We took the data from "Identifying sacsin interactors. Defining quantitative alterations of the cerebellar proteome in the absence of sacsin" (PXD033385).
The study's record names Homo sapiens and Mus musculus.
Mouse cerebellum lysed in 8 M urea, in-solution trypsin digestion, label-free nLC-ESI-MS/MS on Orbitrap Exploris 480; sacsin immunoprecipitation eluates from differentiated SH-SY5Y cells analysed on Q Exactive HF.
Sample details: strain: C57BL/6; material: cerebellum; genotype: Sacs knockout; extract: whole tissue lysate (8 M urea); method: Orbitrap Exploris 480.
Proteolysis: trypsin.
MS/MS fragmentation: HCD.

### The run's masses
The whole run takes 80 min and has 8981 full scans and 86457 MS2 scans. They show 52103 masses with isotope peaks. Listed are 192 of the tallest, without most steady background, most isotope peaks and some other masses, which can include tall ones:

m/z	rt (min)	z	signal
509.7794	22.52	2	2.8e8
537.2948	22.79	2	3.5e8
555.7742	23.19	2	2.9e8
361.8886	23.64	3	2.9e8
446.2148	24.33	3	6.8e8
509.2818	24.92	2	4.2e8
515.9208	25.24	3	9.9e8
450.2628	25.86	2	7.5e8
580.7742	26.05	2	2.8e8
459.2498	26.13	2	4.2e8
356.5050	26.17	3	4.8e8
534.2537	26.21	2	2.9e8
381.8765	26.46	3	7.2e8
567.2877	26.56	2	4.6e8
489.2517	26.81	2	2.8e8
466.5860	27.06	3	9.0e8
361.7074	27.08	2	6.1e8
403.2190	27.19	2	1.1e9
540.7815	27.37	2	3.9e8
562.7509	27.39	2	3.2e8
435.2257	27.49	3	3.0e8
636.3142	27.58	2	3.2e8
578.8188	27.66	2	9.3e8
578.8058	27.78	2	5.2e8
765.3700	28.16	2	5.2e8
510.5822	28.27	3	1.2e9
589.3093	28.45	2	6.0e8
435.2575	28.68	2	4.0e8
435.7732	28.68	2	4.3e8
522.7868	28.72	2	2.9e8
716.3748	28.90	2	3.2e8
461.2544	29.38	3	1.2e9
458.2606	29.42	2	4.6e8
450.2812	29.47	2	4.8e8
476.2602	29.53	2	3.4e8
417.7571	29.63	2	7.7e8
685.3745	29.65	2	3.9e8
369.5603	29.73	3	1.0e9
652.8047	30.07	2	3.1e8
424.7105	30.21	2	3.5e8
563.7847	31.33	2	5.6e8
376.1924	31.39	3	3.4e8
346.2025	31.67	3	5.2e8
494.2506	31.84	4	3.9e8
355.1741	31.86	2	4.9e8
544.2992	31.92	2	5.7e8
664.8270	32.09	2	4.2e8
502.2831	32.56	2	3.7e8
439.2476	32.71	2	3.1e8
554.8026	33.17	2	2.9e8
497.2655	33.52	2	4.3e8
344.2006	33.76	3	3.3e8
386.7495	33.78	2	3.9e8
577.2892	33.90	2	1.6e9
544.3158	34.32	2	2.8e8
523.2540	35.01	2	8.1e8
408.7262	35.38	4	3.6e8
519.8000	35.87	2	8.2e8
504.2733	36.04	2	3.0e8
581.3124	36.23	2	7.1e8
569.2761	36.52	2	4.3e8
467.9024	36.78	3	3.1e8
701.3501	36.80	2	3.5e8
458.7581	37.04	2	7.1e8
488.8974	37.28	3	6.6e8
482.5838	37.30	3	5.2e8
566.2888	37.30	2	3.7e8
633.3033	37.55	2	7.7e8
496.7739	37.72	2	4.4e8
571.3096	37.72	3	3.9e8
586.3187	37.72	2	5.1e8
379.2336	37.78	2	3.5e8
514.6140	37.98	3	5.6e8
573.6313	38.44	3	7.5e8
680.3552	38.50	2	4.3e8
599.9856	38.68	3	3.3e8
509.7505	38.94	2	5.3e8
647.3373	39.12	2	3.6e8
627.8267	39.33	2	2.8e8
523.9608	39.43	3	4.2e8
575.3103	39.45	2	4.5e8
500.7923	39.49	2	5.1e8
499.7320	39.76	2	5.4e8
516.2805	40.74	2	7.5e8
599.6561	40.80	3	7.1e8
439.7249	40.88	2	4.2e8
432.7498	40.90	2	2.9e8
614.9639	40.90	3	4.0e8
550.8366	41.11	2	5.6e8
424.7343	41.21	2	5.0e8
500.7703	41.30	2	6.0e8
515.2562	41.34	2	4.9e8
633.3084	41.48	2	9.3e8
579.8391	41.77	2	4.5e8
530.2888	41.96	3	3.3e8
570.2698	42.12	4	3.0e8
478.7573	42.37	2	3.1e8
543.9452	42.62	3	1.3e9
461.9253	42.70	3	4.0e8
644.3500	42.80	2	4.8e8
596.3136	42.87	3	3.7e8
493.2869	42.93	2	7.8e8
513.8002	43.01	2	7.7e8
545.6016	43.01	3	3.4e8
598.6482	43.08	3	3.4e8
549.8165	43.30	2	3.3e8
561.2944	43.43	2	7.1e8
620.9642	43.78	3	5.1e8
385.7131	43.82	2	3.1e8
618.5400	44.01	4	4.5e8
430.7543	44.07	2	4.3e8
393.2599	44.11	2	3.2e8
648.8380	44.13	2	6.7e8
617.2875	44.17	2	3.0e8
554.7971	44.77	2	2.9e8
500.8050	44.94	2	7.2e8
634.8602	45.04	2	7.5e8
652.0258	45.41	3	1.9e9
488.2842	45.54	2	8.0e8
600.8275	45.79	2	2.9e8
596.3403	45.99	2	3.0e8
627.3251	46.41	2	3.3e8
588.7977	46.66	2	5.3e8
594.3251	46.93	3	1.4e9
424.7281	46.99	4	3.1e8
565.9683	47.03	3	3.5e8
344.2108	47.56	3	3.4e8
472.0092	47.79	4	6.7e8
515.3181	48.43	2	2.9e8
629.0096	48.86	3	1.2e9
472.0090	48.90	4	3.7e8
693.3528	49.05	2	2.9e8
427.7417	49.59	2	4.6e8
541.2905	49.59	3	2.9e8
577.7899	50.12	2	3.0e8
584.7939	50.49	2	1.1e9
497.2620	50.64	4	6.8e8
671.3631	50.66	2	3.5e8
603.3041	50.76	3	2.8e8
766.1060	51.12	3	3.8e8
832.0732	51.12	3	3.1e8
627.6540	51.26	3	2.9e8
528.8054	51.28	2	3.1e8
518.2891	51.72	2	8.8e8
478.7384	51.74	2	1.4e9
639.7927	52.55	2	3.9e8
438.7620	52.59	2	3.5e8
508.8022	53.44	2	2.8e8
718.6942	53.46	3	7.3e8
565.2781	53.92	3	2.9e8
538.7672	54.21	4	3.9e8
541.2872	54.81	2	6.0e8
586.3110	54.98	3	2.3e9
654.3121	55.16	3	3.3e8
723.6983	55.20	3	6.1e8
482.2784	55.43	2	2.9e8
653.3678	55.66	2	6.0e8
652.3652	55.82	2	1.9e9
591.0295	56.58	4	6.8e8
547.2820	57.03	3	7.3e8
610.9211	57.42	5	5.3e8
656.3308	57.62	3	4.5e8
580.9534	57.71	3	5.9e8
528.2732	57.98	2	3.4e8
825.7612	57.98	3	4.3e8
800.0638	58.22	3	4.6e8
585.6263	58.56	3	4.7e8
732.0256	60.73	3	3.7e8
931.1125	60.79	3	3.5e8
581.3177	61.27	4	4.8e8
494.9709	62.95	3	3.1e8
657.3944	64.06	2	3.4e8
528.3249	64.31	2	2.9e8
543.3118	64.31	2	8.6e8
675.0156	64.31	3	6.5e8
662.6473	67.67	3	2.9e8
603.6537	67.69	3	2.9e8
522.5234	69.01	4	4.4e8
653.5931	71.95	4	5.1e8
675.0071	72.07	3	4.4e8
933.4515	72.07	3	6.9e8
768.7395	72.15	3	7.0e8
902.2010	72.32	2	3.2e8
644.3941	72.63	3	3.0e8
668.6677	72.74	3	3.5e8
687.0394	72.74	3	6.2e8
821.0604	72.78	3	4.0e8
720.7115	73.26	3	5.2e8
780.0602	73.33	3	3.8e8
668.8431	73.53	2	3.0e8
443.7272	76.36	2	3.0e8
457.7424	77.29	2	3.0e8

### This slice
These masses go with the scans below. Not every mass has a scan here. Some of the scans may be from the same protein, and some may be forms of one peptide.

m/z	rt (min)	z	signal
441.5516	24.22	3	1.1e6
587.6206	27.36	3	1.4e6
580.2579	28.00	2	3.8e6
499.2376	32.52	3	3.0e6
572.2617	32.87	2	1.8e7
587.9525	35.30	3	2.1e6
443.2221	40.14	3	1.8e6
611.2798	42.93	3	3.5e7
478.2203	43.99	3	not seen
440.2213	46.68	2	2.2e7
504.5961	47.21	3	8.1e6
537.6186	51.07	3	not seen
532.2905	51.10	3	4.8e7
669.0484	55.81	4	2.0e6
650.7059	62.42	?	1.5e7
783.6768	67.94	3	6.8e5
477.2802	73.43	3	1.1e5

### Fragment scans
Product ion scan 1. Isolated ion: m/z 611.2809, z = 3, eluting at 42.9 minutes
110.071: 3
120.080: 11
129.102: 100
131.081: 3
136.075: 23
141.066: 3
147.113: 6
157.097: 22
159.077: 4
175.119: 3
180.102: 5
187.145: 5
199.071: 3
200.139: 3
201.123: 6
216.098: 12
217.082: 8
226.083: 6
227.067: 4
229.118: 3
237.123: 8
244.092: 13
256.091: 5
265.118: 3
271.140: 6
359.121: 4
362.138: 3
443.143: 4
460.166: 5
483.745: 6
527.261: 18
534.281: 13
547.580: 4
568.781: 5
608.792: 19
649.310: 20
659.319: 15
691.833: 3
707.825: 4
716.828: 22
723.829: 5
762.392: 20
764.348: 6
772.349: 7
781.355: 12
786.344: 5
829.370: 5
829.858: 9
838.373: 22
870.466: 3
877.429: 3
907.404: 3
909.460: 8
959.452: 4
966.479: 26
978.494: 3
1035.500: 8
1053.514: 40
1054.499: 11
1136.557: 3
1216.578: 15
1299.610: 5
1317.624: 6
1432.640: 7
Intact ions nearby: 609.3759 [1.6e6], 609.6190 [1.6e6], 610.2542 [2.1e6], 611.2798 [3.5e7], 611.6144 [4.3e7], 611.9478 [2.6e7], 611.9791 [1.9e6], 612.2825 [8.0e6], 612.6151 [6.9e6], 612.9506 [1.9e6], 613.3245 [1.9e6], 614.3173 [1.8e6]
Leading candidate: GVNEDTYSGFLDC[+57.0215]ARK
Probability correct: 99%
Also possible: none
Fragment ions: 129.102: a2, 1053.514: y9, 966.479: y8, 136.075: imm. Y, 157.097: b2, 716.828: y12(2+), 838.373: y14(2+), 762.392: y6, 649.310: y5, 608.792: y10(2+), 527.261: y9(2+), 659.319: y11(2+), 1216.578: y10, 244.092: NE internal, 534.281: y4, 781.355: y13(2+), 216.098: NE-28 internal, 120.080: imm. F, 829.858: y14-17(2+), 237.123: TY-28 internal, 909.460: y7, 1035.500: y9-18, 217.082: DT internal, 772.349: y13-18(2+), 1432.640: y12, 1317.624: y11, 483.745: y8(2+), 226.083: NE-18 internal, 147.113: y1, 201.123: LD-28 internal, 271.140: b3, 1299.610: y11-18, 460.166: NEDT internal, 829.370: y14-18(2+), 359.121: NED internal, 707.825: y12-18(2+), 229.118: LD internal, 265.118: TY internal, 199.071: DT-18 internal

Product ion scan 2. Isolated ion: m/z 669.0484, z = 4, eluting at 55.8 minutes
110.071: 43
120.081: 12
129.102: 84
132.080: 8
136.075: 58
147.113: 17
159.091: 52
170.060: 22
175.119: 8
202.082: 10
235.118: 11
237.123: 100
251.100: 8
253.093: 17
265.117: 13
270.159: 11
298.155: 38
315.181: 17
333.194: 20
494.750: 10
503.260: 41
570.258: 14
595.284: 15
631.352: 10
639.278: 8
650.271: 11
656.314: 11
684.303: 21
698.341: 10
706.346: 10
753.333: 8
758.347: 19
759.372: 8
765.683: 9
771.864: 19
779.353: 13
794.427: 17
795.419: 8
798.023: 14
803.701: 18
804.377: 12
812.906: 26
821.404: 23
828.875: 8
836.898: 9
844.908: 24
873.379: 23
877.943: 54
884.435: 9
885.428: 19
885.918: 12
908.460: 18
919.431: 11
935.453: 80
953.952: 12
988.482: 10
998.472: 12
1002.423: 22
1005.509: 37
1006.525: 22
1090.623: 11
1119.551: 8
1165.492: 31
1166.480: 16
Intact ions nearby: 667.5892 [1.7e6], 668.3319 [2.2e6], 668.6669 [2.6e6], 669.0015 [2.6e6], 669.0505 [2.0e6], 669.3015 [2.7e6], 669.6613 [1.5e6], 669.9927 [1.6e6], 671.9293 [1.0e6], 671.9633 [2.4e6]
Leading candidate: TYNSDWHLVTYKYEDYSGEFR
Probability correct: 90%
Also possible: none
Fragment ions: 237.123: a2, 136.075: imm. Y, 159.091: imm. W, 110.071: imm. H, 1165.492: y9, 873.379: y7, 1002.423: y8, 758.347: y6, 885.428: y14(2+), 803.701: y19(3+), 595.284: y5, 265.117: b2, 779.353: y12(2+), 120.081: imm. F, 953.952: y15(2+), 698.341: y16(3+), 765.683: y18(3+), 175.119: y1, 828.875: y13(2+), 639.278: b15(3+)

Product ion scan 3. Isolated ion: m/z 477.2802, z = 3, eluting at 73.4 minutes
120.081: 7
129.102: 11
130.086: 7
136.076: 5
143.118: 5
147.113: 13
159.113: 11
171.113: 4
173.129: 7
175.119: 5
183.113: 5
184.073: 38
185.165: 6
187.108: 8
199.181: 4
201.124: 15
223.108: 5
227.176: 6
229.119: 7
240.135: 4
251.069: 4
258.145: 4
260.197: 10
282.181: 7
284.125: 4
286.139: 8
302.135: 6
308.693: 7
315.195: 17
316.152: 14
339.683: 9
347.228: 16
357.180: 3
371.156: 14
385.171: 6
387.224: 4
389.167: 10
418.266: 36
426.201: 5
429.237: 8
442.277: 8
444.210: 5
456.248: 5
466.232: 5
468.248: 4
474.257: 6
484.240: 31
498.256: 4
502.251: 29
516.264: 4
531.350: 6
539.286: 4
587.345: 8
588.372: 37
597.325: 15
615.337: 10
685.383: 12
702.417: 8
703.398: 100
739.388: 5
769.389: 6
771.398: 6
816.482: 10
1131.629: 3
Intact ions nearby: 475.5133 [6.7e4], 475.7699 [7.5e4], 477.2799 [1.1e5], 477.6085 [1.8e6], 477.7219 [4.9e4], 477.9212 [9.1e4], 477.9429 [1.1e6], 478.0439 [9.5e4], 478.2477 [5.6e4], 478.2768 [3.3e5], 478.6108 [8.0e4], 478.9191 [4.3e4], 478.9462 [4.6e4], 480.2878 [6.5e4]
Leading candidate: ISVSDLINGIASLK
Probability correct: 99%
Also possible: none
Fragment ions: 588.372: y6, 418.266: y4, 484.240: b5-18, 502.251: b5, 347.228: y3, 597.325: b6-18, 201.124: b2, 316.152: SDL internal, 147.113: y1, 685.383: y7-17, 129.102: y1-18, 615.337: b6, 389.167: SVSD internal, 260.197: y2, 702.417: y7, 429.237: SDLI internal, 130.086: y1-17, 282.181: b3-18, 173.129: a2, 302.135: VSD internal, 474.257: a5, 531.350: y5, 183.113: b2-18, 456.248: DLIN internal, 284.125: VSD-18 internal, 387.224: b4

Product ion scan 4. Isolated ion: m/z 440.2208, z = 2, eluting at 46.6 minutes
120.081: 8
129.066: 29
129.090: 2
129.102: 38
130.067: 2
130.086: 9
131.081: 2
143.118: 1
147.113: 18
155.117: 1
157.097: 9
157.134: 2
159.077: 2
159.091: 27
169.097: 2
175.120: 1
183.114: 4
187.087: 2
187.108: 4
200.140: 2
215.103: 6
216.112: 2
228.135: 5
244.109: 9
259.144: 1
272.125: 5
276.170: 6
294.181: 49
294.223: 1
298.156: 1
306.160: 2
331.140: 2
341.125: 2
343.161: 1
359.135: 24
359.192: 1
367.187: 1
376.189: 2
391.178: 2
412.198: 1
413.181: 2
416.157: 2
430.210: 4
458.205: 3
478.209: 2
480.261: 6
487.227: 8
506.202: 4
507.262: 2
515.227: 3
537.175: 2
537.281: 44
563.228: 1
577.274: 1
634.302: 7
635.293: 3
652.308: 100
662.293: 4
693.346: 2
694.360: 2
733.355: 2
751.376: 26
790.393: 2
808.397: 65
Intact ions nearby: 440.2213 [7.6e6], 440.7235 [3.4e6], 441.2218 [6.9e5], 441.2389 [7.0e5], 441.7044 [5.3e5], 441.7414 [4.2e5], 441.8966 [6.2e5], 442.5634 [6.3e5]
Leading candidate: AGVDGWFK
Probability correct: 99%
Also possible: none
Fragment ions: 652.308: y5, 808.397: y7, 294.181: y2, 537.281: y4, 129.102: y1-18, 129.066: b2, 159.091: imm. W, 751.376: y6, 359.135: DGW internal, 147.113: y1, 130.086: y1-17, 157.097: GV internal, 244.109: GW internal, 120.081: imm. F, 634.302: y5-18, 480.261: y3, 276.170: y2-18, 215.103: VD internal, 272.125: GVD internal, 228.135: b3, 187.108: VD-28 internal, 506.202: DGWF internal, 458.205: VDGW internal, 376.189: y6(2+), 790.393: y7-18, 200.140: a3, 391.178: GWF internal, 216.112: GW-28 internal, 343.161: b4, 367.187: y6-18(2+)

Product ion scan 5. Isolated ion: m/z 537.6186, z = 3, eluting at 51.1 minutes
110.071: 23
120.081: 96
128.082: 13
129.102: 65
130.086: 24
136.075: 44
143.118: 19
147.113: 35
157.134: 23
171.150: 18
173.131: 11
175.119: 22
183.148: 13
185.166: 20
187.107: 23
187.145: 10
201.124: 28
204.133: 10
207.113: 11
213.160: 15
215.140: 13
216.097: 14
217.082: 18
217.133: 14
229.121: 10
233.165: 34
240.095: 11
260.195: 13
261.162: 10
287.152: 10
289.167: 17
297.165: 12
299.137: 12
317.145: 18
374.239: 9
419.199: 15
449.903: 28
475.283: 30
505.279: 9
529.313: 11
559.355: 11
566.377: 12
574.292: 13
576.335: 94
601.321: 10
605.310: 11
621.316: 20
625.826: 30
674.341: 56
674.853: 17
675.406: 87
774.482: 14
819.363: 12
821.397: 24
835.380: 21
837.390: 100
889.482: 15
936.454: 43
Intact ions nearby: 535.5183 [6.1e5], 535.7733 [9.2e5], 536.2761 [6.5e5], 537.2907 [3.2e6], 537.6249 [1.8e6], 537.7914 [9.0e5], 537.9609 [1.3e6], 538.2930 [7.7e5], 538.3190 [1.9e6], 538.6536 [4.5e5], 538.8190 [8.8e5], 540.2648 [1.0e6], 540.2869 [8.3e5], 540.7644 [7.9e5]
Leading candidate: FRGP[+15.9949]FTDVVTTNLK
Probability correct: 35%
Also possible: something else 65%
Fragment ions: 837.390: b7, 120.081: imm. F, 576.335: y5, 675.406: y6, 129.102: y1-18, 936.454: b8, 147.113: y1, 625.826: y11(2+), 475.283: y4, 201.124: VT internal, 130.086: y1-17, 621.316: b5, 217.082: TD internal, 317.145: TTN internal, 889.482: y8, 419.199: b7(2+), 216.097: TN internal, 774.482: y7, 260.195: y2, 299.137: TTN-18 internal, 819.363: b7-18, 287.152: b2-17, 374.239: y3

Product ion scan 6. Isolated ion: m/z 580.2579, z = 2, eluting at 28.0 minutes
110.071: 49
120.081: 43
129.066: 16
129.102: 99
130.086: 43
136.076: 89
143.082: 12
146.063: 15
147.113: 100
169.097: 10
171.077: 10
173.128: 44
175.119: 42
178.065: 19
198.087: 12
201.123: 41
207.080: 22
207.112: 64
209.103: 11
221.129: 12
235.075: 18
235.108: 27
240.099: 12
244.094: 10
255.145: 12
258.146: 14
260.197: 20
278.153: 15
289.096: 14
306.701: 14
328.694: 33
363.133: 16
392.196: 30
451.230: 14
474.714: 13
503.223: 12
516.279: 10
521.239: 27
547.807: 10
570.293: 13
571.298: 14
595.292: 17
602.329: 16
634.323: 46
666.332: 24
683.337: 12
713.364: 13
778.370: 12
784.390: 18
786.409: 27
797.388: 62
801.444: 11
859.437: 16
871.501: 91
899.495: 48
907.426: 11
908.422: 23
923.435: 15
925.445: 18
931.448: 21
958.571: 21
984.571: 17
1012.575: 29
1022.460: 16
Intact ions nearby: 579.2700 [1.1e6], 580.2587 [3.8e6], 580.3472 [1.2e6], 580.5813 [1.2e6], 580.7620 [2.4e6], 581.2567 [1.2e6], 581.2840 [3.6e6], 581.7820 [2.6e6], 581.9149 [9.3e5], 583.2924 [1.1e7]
Leading candidate: M[+15.9949]SQYLENMK
Probability correct: 99%
Also possible: none
Fragment ions: 147.113: y1, 129.102: y1-18, 136.076: imm. Y, 797.388: y6, 634.323: y5, 130.086: y1-17, 392.196: y3, 521.239: y4, 908.422: y7-17, 207.080: a2, 925.445: y7, 235.075: b2, 363.133: b3, 278.153: y2, 503.223: y4-18, 907.426: y7-18, 171.077: b2-64

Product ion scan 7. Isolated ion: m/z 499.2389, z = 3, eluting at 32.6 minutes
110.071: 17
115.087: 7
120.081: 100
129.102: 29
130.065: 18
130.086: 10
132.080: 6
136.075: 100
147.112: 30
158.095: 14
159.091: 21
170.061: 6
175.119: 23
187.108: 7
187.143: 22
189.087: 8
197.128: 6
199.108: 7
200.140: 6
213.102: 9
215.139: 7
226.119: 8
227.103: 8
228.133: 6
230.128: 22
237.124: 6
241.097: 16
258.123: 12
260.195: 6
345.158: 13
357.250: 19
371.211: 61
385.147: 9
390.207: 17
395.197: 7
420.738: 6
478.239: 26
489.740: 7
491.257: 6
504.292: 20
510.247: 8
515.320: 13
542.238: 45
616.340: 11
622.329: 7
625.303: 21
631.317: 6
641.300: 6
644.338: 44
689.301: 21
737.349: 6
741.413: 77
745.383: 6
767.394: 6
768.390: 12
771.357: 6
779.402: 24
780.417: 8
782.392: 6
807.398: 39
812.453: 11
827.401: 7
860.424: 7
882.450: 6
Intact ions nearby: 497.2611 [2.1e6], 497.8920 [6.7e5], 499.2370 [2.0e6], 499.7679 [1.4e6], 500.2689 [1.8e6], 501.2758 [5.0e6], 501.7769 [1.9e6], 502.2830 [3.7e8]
Leading candidate: TIRSEGYFGM[+15.9949]YR
Probability correct: 90%
Also possible: none
Fragment ions: 136.075: imm. Y, 120.081: imm. F, 542.238: y4, 644.338: b6, 807.398: b7, 478.239: y4-64, 779.402: a7, 175.119: y1, 187.143: a2, 689.301: y5, 158.095: y1-17, 345.158: y5(2+), 616.340: a6, 395.197: b7-18(2+), 215.139: b2, 197.128: b2-18

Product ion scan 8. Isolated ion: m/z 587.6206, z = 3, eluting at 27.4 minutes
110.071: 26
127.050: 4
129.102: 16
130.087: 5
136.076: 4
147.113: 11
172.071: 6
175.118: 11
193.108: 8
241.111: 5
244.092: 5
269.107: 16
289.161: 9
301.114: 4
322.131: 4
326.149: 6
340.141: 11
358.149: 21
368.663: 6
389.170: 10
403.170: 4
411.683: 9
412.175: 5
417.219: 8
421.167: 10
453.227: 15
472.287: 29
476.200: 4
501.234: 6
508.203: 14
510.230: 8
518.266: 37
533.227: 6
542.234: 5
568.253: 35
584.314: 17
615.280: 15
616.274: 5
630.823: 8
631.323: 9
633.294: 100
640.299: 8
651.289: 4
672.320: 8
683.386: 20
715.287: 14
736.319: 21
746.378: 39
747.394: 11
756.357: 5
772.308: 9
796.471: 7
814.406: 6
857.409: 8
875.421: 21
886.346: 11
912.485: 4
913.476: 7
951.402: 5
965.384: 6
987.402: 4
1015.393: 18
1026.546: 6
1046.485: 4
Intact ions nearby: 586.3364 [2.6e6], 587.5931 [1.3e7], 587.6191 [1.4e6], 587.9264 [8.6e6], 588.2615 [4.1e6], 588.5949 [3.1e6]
Leading candidate: QRVAEVLNDPESM[+15.9949]EK
Probability correct: 90%
Also possible: none
Fragment ions: 736.319: y6, 683.386: b6, 584.314: b5, 129.102: y1-18, 147.113: y1, 672.320: y6-64, 510.230: y4, 796.471: b7, 965.384: y8, 368.663: y6(2+), 130.087: y1-17
Probable second peptide in the scan: HMALDM[+15.9949]GNEIDTQNR/3 at m/z 587.59, with 175.118: y1, 269.107: b2, 289.161: y2, 417.219: y3, 453.227: b4, 518.266: y4, 568.253: b5, 633.294: y5, 715.287: b6, 746.378: y6, 772.308: b7, 875.421: y7, 1015.393: b9, 1046.485: y9

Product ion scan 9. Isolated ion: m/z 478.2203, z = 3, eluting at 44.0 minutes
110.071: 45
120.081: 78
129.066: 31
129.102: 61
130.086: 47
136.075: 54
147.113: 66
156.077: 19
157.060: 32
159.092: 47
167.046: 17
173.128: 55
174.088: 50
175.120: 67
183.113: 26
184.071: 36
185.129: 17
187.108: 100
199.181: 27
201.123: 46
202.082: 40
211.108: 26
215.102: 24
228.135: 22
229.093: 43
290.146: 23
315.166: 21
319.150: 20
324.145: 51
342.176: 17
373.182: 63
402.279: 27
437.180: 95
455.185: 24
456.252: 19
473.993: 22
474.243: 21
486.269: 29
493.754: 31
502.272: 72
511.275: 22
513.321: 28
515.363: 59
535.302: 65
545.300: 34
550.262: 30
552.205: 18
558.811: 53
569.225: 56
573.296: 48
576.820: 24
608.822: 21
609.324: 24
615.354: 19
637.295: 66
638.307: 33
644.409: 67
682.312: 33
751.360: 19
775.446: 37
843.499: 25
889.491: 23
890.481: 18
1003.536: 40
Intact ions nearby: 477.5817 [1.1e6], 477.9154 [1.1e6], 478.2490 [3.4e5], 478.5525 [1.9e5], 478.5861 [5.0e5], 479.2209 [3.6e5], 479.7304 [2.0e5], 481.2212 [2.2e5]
Leading candidate: WHMNLNSLM[+15.9949]DR
Probability correct: 99%
Also possible: none
Fragment ions: 437.180: y3, 175.120: y1, 637.295: y5, 373.182: y3-64, 569.225: b4, 324.145: b2, 573.296: y5-64, 159.092: imm. W, 110.071: imm. H, 682.312: b5, 550.262: y4, 486.269: y4-64, 455.185: b3, 290.146: y2, 315.166: LNS internal, 319.150: y5(2+), 552.205: b4-17, 342.176: NLN internal

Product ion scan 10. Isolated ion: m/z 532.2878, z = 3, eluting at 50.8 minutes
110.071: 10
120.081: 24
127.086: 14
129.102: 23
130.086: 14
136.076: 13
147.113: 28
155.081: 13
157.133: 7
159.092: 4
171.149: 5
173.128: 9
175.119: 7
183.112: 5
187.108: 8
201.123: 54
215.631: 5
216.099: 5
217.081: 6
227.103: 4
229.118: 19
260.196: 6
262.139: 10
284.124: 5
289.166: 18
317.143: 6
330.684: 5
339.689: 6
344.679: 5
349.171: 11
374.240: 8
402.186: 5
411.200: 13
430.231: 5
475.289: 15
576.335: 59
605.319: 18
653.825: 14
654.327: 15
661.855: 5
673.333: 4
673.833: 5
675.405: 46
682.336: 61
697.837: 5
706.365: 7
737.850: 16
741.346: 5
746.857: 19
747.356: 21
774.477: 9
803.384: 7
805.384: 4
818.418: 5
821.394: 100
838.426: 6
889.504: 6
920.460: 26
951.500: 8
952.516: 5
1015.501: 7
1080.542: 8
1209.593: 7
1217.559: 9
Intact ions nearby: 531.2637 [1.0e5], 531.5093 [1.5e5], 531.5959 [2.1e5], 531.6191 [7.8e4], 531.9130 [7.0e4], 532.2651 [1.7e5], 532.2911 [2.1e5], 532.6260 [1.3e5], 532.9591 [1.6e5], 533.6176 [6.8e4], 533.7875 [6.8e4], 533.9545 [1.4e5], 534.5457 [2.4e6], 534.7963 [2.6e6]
Leading candidate: FRGPFTDVVTTNLK
Probability correct: 90%
Also possible: none
Fragment ions: 821.394: b7, 576.335: y5, 201.123: VT internal, 675.405: y6, 147.113: y1, 920.460: b8, 120.081: imm. F, 129.102: y1-18, 605.319: b5, 475.289: y4, 127.086: GP-28 internal, 130.086: y1-17, 155.081: GP internal, 411.200: b7(2+), 774.477: y7, 173.128: VT-28 internal, 374.240: y3, 706.365: b6, 803.384: b7-18, 217.081: TD internal, 889.504: y8, 317.143: TTN internal, 260.196: y2, 344.679: b6-18(2+), 183.112: VT-18 internal, 216.099: TN internal, 430.231: TTNL internal
Probable second peptide in the scan: VEGPEEIRWFSDK/3 at m/z 531.26, with 229.118: b2, 262.139: y2, 349.171: y3, 838.426: y6, 951.500: y7, 1080.542: y8, 1209.593: y9

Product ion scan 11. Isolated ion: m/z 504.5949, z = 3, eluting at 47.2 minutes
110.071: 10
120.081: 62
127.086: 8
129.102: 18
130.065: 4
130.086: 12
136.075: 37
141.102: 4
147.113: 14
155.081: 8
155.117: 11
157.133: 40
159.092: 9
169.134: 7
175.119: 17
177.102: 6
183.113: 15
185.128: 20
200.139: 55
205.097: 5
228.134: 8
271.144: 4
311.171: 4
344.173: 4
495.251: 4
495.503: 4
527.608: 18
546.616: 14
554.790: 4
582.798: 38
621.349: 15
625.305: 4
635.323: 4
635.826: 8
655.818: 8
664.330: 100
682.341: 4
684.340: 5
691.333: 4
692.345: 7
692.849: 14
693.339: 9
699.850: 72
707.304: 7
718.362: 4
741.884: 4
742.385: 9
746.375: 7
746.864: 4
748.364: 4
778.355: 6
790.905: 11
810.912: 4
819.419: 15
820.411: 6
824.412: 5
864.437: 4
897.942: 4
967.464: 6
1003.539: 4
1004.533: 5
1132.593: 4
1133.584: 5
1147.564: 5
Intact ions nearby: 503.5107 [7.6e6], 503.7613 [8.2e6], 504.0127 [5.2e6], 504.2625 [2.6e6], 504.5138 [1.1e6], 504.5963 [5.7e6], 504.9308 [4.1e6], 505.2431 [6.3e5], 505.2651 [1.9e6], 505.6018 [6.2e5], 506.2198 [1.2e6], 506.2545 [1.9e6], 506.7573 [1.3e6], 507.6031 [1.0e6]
Leading candidate: LAYGSRQDFLWR
Probability correct: 99%
Also possible: none
Fragment ions: 664.330: y10(2+), 699.850: y11(2+), 120.081: imm. F, 157.133: a2, 582.798: y9(2+), 136.075: imm. Y, 185.128: b2, 175.119: y1, 621.349: y4, 159.092: imm. W, 655.818: y10-17(2+), 1133.584: b10-18, 1147.564: y9-17, 344.173: y2-17, 864.437: y6, 691.333: y11-17(2+), 718.362: y5-18

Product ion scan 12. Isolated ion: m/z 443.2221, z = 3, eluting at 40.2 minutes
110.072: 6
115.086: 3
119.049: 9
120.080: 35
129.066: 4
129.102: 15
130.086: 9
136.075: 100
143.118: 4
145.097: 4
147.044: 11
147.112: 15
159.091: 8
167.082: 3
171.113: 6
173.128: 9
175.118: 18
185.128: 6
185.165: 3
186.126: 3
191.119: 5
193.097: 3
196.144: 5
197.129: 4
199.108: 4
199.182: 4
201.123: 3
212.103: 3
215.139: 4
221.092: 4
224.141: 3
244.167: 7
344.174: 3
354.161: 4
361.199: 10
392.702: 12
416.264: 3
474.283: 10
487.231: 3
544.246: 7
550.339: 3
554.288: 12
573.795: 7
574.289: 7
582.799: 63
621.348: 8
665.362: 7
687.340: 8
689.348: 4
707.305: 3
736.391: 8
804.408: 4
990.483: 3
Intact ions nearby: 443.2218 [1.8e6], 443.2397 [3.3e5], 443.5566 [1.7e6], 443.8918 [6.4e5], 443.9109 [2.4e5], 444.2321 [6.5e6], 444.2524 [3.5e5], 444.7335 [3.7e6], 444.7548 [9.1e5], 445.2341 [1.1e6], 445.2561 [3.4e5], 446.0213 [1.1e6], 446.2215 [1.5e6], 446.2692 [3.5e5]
Against scan 11, the neutral mass is about 184.12 Da lighter. Shared peaks include that scan's y1, y4 and y9(2+).
Leading candidate: YGSRQDFLWR
Probability correct: 99%
Also possible: none
Fragment ions: 136.075: imm. Y, 582.799: y9(2+), 120.080: imm. F, 175.118: y1, 554.288: y8(2+), 361.199: y2, 474.283: y3, 736.391: y5, 621.348: y4, 159.091: imm. W, 573.795: y9-18(2+), 574.289: y9-17(2+), 354.161: b6(2+), 221.092: b2, 344.174: y2-17, 707.305: b6, 193.097: a2

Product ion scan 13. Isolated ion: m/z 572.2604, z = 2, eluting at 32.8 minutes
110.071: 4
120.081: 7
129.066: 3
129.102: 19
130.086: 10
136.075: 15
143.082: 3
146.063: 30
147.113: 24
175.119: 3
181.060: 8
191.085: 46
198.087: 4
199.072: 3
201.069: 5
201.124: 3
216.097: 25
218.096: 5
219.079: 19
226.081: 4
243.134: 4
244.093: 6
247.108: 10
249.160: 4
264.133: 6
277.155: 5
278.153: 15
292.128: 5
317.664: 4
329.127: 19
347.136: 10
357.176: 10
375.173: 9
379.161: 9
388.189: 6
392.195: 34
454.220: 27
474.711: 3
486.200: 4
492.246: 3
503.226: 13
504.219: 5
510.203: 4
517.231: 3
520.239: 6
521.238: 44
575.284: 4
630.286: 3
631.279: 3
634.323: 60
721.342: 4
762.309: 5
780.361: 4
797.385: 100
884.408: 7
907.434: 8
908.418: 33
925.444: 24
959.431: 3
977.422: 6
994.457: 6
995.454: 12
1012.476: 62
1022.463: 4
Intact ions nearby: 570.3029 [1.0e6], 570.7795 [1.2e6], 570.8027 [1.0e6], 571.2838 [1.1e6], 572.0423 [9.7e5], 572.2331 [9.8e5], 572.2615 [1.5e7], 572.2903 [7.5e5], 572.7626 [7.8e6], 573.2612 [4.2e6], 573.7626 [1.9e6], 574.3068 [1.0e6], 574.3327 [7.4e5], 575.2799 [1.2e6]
Relative to scan 6, this peptide measures about 15.99 Da lighter. Shared peaks include scan 6's y1, y2, y3, y4, y5, y6 and y7. Moved by the same mass: scan 6's b2 to 219.079, b3 to 347.136.
Leading candidate: MSQYLENMK
Probability correct: 99%
Also possible: none
Fragment ions: 797.385: y6, 1012.476: y8, 634.323: y5, 191.085: a2, 521.238: y4, 392.195: y3, 908.418: y7-17, 454.220: y7-18(2+), 216.097: SQ internal, 147.113: y1, 925.444: y7, 129.102: y1-18, 219.079: b2, 329.127: b3-18, 278.153: y2, 136.075: imm. Y, 503.226: y4-18, 995.454: y8-17, 357.176: LEN internal, 130.086: y1-17, 347.136: b3, 379.161: SQY internal, 375.173: y3-17, 907.434: y7-18, 994.457: y8-18, 244.093: EN internal, 520.239: YLEN internal, 264.133: QY-28 internal, 201.069: b2-18, 277.155: YL internal, 292.128: QY internal, 226.081: EN-18 internal, 243.134: LE internal, 198.087: SQ-18 internal, 780.361: y6-17, 510.203: b4, 249.160: YL-28 internal, 317.664: y5(2+), 492.246: SQYL internal

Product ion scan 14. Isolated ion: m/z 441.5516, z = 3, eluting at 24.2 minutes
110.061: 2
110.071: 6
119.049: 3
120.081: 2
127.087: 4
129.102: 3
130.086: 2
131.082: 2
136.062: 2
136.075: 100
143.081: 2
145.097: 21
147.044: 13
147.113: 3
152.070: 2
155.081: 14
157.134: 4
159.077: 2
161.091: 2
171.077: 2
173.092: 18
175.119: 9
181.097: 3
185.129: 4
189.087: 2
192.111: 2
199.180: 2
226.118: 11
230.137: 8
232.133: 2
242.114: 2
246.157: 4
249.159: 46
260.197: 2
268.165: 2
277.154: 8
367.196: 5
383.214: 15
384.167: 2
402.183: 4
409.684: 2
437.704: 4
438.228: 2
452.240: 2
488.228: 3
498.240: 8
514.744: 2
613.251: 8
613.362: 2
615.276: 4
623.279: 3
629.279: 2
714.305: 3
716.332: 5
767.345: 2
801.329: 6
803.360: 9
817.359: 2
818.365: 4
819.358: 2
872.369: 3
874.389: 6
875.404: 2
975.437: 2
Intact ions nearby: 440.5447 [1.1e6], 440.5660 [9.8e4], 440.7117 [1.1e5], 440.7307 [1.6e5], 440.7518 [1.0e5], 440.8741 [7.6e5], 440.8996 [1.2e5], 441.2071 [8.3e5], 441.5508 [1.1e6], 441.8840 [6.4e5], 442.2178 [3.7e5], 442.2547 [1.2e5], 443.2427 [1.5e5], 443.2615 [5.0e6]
Leading candidate: YIARTGM[+15.9949]MHAR
Probability correct: 50%
Also possible: YIARTGMM[+15.9949]HAR 50%
Fragment ions (best match): 136.075: imm. Y, 249.159: a2, 383.214: y3, 175.119: y1, 277.154: b2, 110.071: imm. H, 246.157: y2, 185.129: IA internal, 157.134: IA-28 internal, 192.111: y3(2+), 819.358: y7, 131.082: TG-28 internal, 159.077: TG internal, 514.744: y9-18(2+)

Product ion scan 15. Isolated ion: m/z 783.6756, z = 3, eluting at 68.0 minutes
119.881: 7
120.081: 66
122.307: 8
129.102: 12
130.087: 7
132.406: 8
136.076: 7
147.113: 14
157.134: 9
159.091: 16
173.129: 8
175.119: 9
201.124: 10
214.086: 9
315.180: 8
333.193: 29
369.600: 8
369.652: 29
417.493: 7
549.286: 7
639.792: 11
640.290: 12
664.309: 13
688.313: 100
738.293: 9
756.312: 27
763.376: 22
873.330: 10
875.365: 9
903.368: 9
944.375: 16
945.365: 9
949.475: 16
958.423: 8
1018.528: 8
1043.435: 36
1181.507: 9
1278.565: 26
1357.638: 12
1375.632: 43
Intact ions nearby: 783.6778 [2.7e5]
Leading candidate: FM[+15.9949]VQSM[+15.9949]FAPPDTSDMEAVWK
Probability correct: 90%
Also possible: none
Fragment ions: 688.313: y12(2+), 120.081: imm. F, 1375.632: y12, 333.193: y2, 756.312: b6, 1278.565: y11, 763.376: y6, 159.091: imm. W, 147.113: y1, 129.102: y1-18, 640.290: y11(2+)+i, 639.792: y11(2+), 1181.507: y10, 903.368: b7, 738.293: b6-18, 315.180: y2-18, 130.087: y1-17

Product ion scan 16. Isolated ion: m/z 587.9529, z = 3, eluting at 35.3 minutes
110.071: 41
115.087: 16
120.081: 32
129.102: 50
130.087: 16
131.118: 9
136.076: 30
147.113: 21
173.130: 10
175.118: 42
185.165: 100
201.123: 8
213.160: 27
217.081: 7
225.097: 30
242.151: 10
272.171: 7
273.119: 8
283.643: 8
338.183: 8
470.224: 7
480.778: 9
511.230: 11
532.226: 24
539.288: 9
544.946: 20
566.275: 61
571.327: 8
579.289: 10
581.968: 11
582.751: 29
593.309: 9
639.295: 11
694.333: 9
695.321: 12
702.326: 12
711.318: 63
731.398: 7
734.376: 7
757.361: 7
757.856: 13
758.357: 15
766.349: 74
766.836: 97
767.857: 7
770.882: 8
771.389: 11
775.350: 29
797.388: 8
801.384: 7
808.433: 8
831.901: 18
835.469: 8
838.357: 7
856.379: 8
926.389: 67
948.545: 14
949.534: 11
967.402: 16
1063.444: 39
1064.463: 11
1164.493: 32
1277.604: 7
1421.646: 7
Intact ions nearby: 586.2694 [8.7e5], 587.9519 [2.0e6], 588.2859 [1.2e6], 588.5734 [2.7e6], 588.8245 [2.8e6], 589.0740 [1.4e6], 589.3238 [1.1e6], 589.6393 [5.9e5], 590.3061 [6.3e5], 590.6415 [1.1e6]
Leading candidate: VLQGSITHC[+57.0215]AEPYMR
Probability correct: 99%
Also possible: none
Fragment ions: 185.165: a2, 766.836: y13-17(2+), 766.349: y6, 926.389: y7, 711.318: y12(2+), 566.275: y4, 175.118: y1, 110.071: imm. H, 1063.444: y8, 1164.493: y9, 136.076: imm. Y, 582.751: y9(2+), 775.350: y13(2+), 213.160: b2, 532.226: y8(2+), 831.901: y14(2+), 695.321: y5, 702.326: y12-18(2+), 639.295: y10(2+), 242.151: LQ internal, 173.130: SI-28 internal, 283.643: y4(2+), 201.123: SI internal, 273.119: QGS internal, 1421.646: y12

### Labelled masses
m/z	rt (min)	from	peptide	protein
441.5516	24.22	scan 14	YIARTGM[+15.9949]MHAR (site uncertain)	Dock9
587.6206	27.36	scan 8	QRVAEVLNDPESM[+15.9949]EK	Klc1
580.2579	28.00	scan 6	M[+15.9949]SQYLENMK	Cyb5r3
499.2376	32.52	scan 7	TIRSEGYFGM[+15.9949]YR	Slc25a22
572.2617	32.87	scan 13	MSQYLENMK	Cyb5r3
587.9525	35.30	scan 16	VLQGSITHC[+57.0215]AEPYMR	Dock9
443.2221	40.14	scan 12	YGSRQDFLWR	Rmdn3
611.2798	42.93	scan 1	GVNEDTYSGFLDC[+57.0215]ARK	Slc25a22
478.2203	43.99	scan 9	WHMNLNSLM[+15.9949]DR	Endod1
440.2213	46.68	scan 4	AGVDGWFK	Prkcb
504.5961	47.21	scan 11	LAYGSRQDFLWR	Rmdn3
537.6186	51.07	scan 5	FRGP[+15.9949]FTDVVTTNLK (only a guess)	Vapb, if the peptide is right
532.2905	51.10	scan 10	FRGPFTDVVTTNLK	Vapb
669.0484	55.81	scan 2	TYNSDWHLVTYKYEDYSGEFR	Dock9
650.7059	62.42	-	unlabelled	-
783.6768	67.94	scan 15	FM[+15.9949]VQSM[+15.9949]FAPPDTSDMEAVWK	Vapb
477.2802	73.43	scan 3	ISVSDLINGIASLK	Cd47

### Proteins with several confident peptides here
- Scans 1 and 7: 2 peptides of Mitochondrial glutamate carrier 1 (Slc25a22, Q9D6M3). These scans cover residues 56-67 and 259-274 of its 323 residues.
- Scans 2, 14 and 16: 3 peptides of Dedicator of cytokinesis protein 9 (Dock9, Q8BIK4). These scans cover residues 127-147, 491-505 and 1361-1371 of its 2055 residues.
- Scans 10 and 15: 2 peptides of Vesicle-associated membrane protein-associated protein B (Vapb, Q9QY76). These scans cover residues 18-31 and 88-107 of its 243 residues. Scan 5 may belong here too.
- Scans 11 and 12: 2 peptides of Regulator of microtubule dynamics protein 3 (Rmdn3, Q3UJU9). These scans cover residues 269-280 of its 470 residues.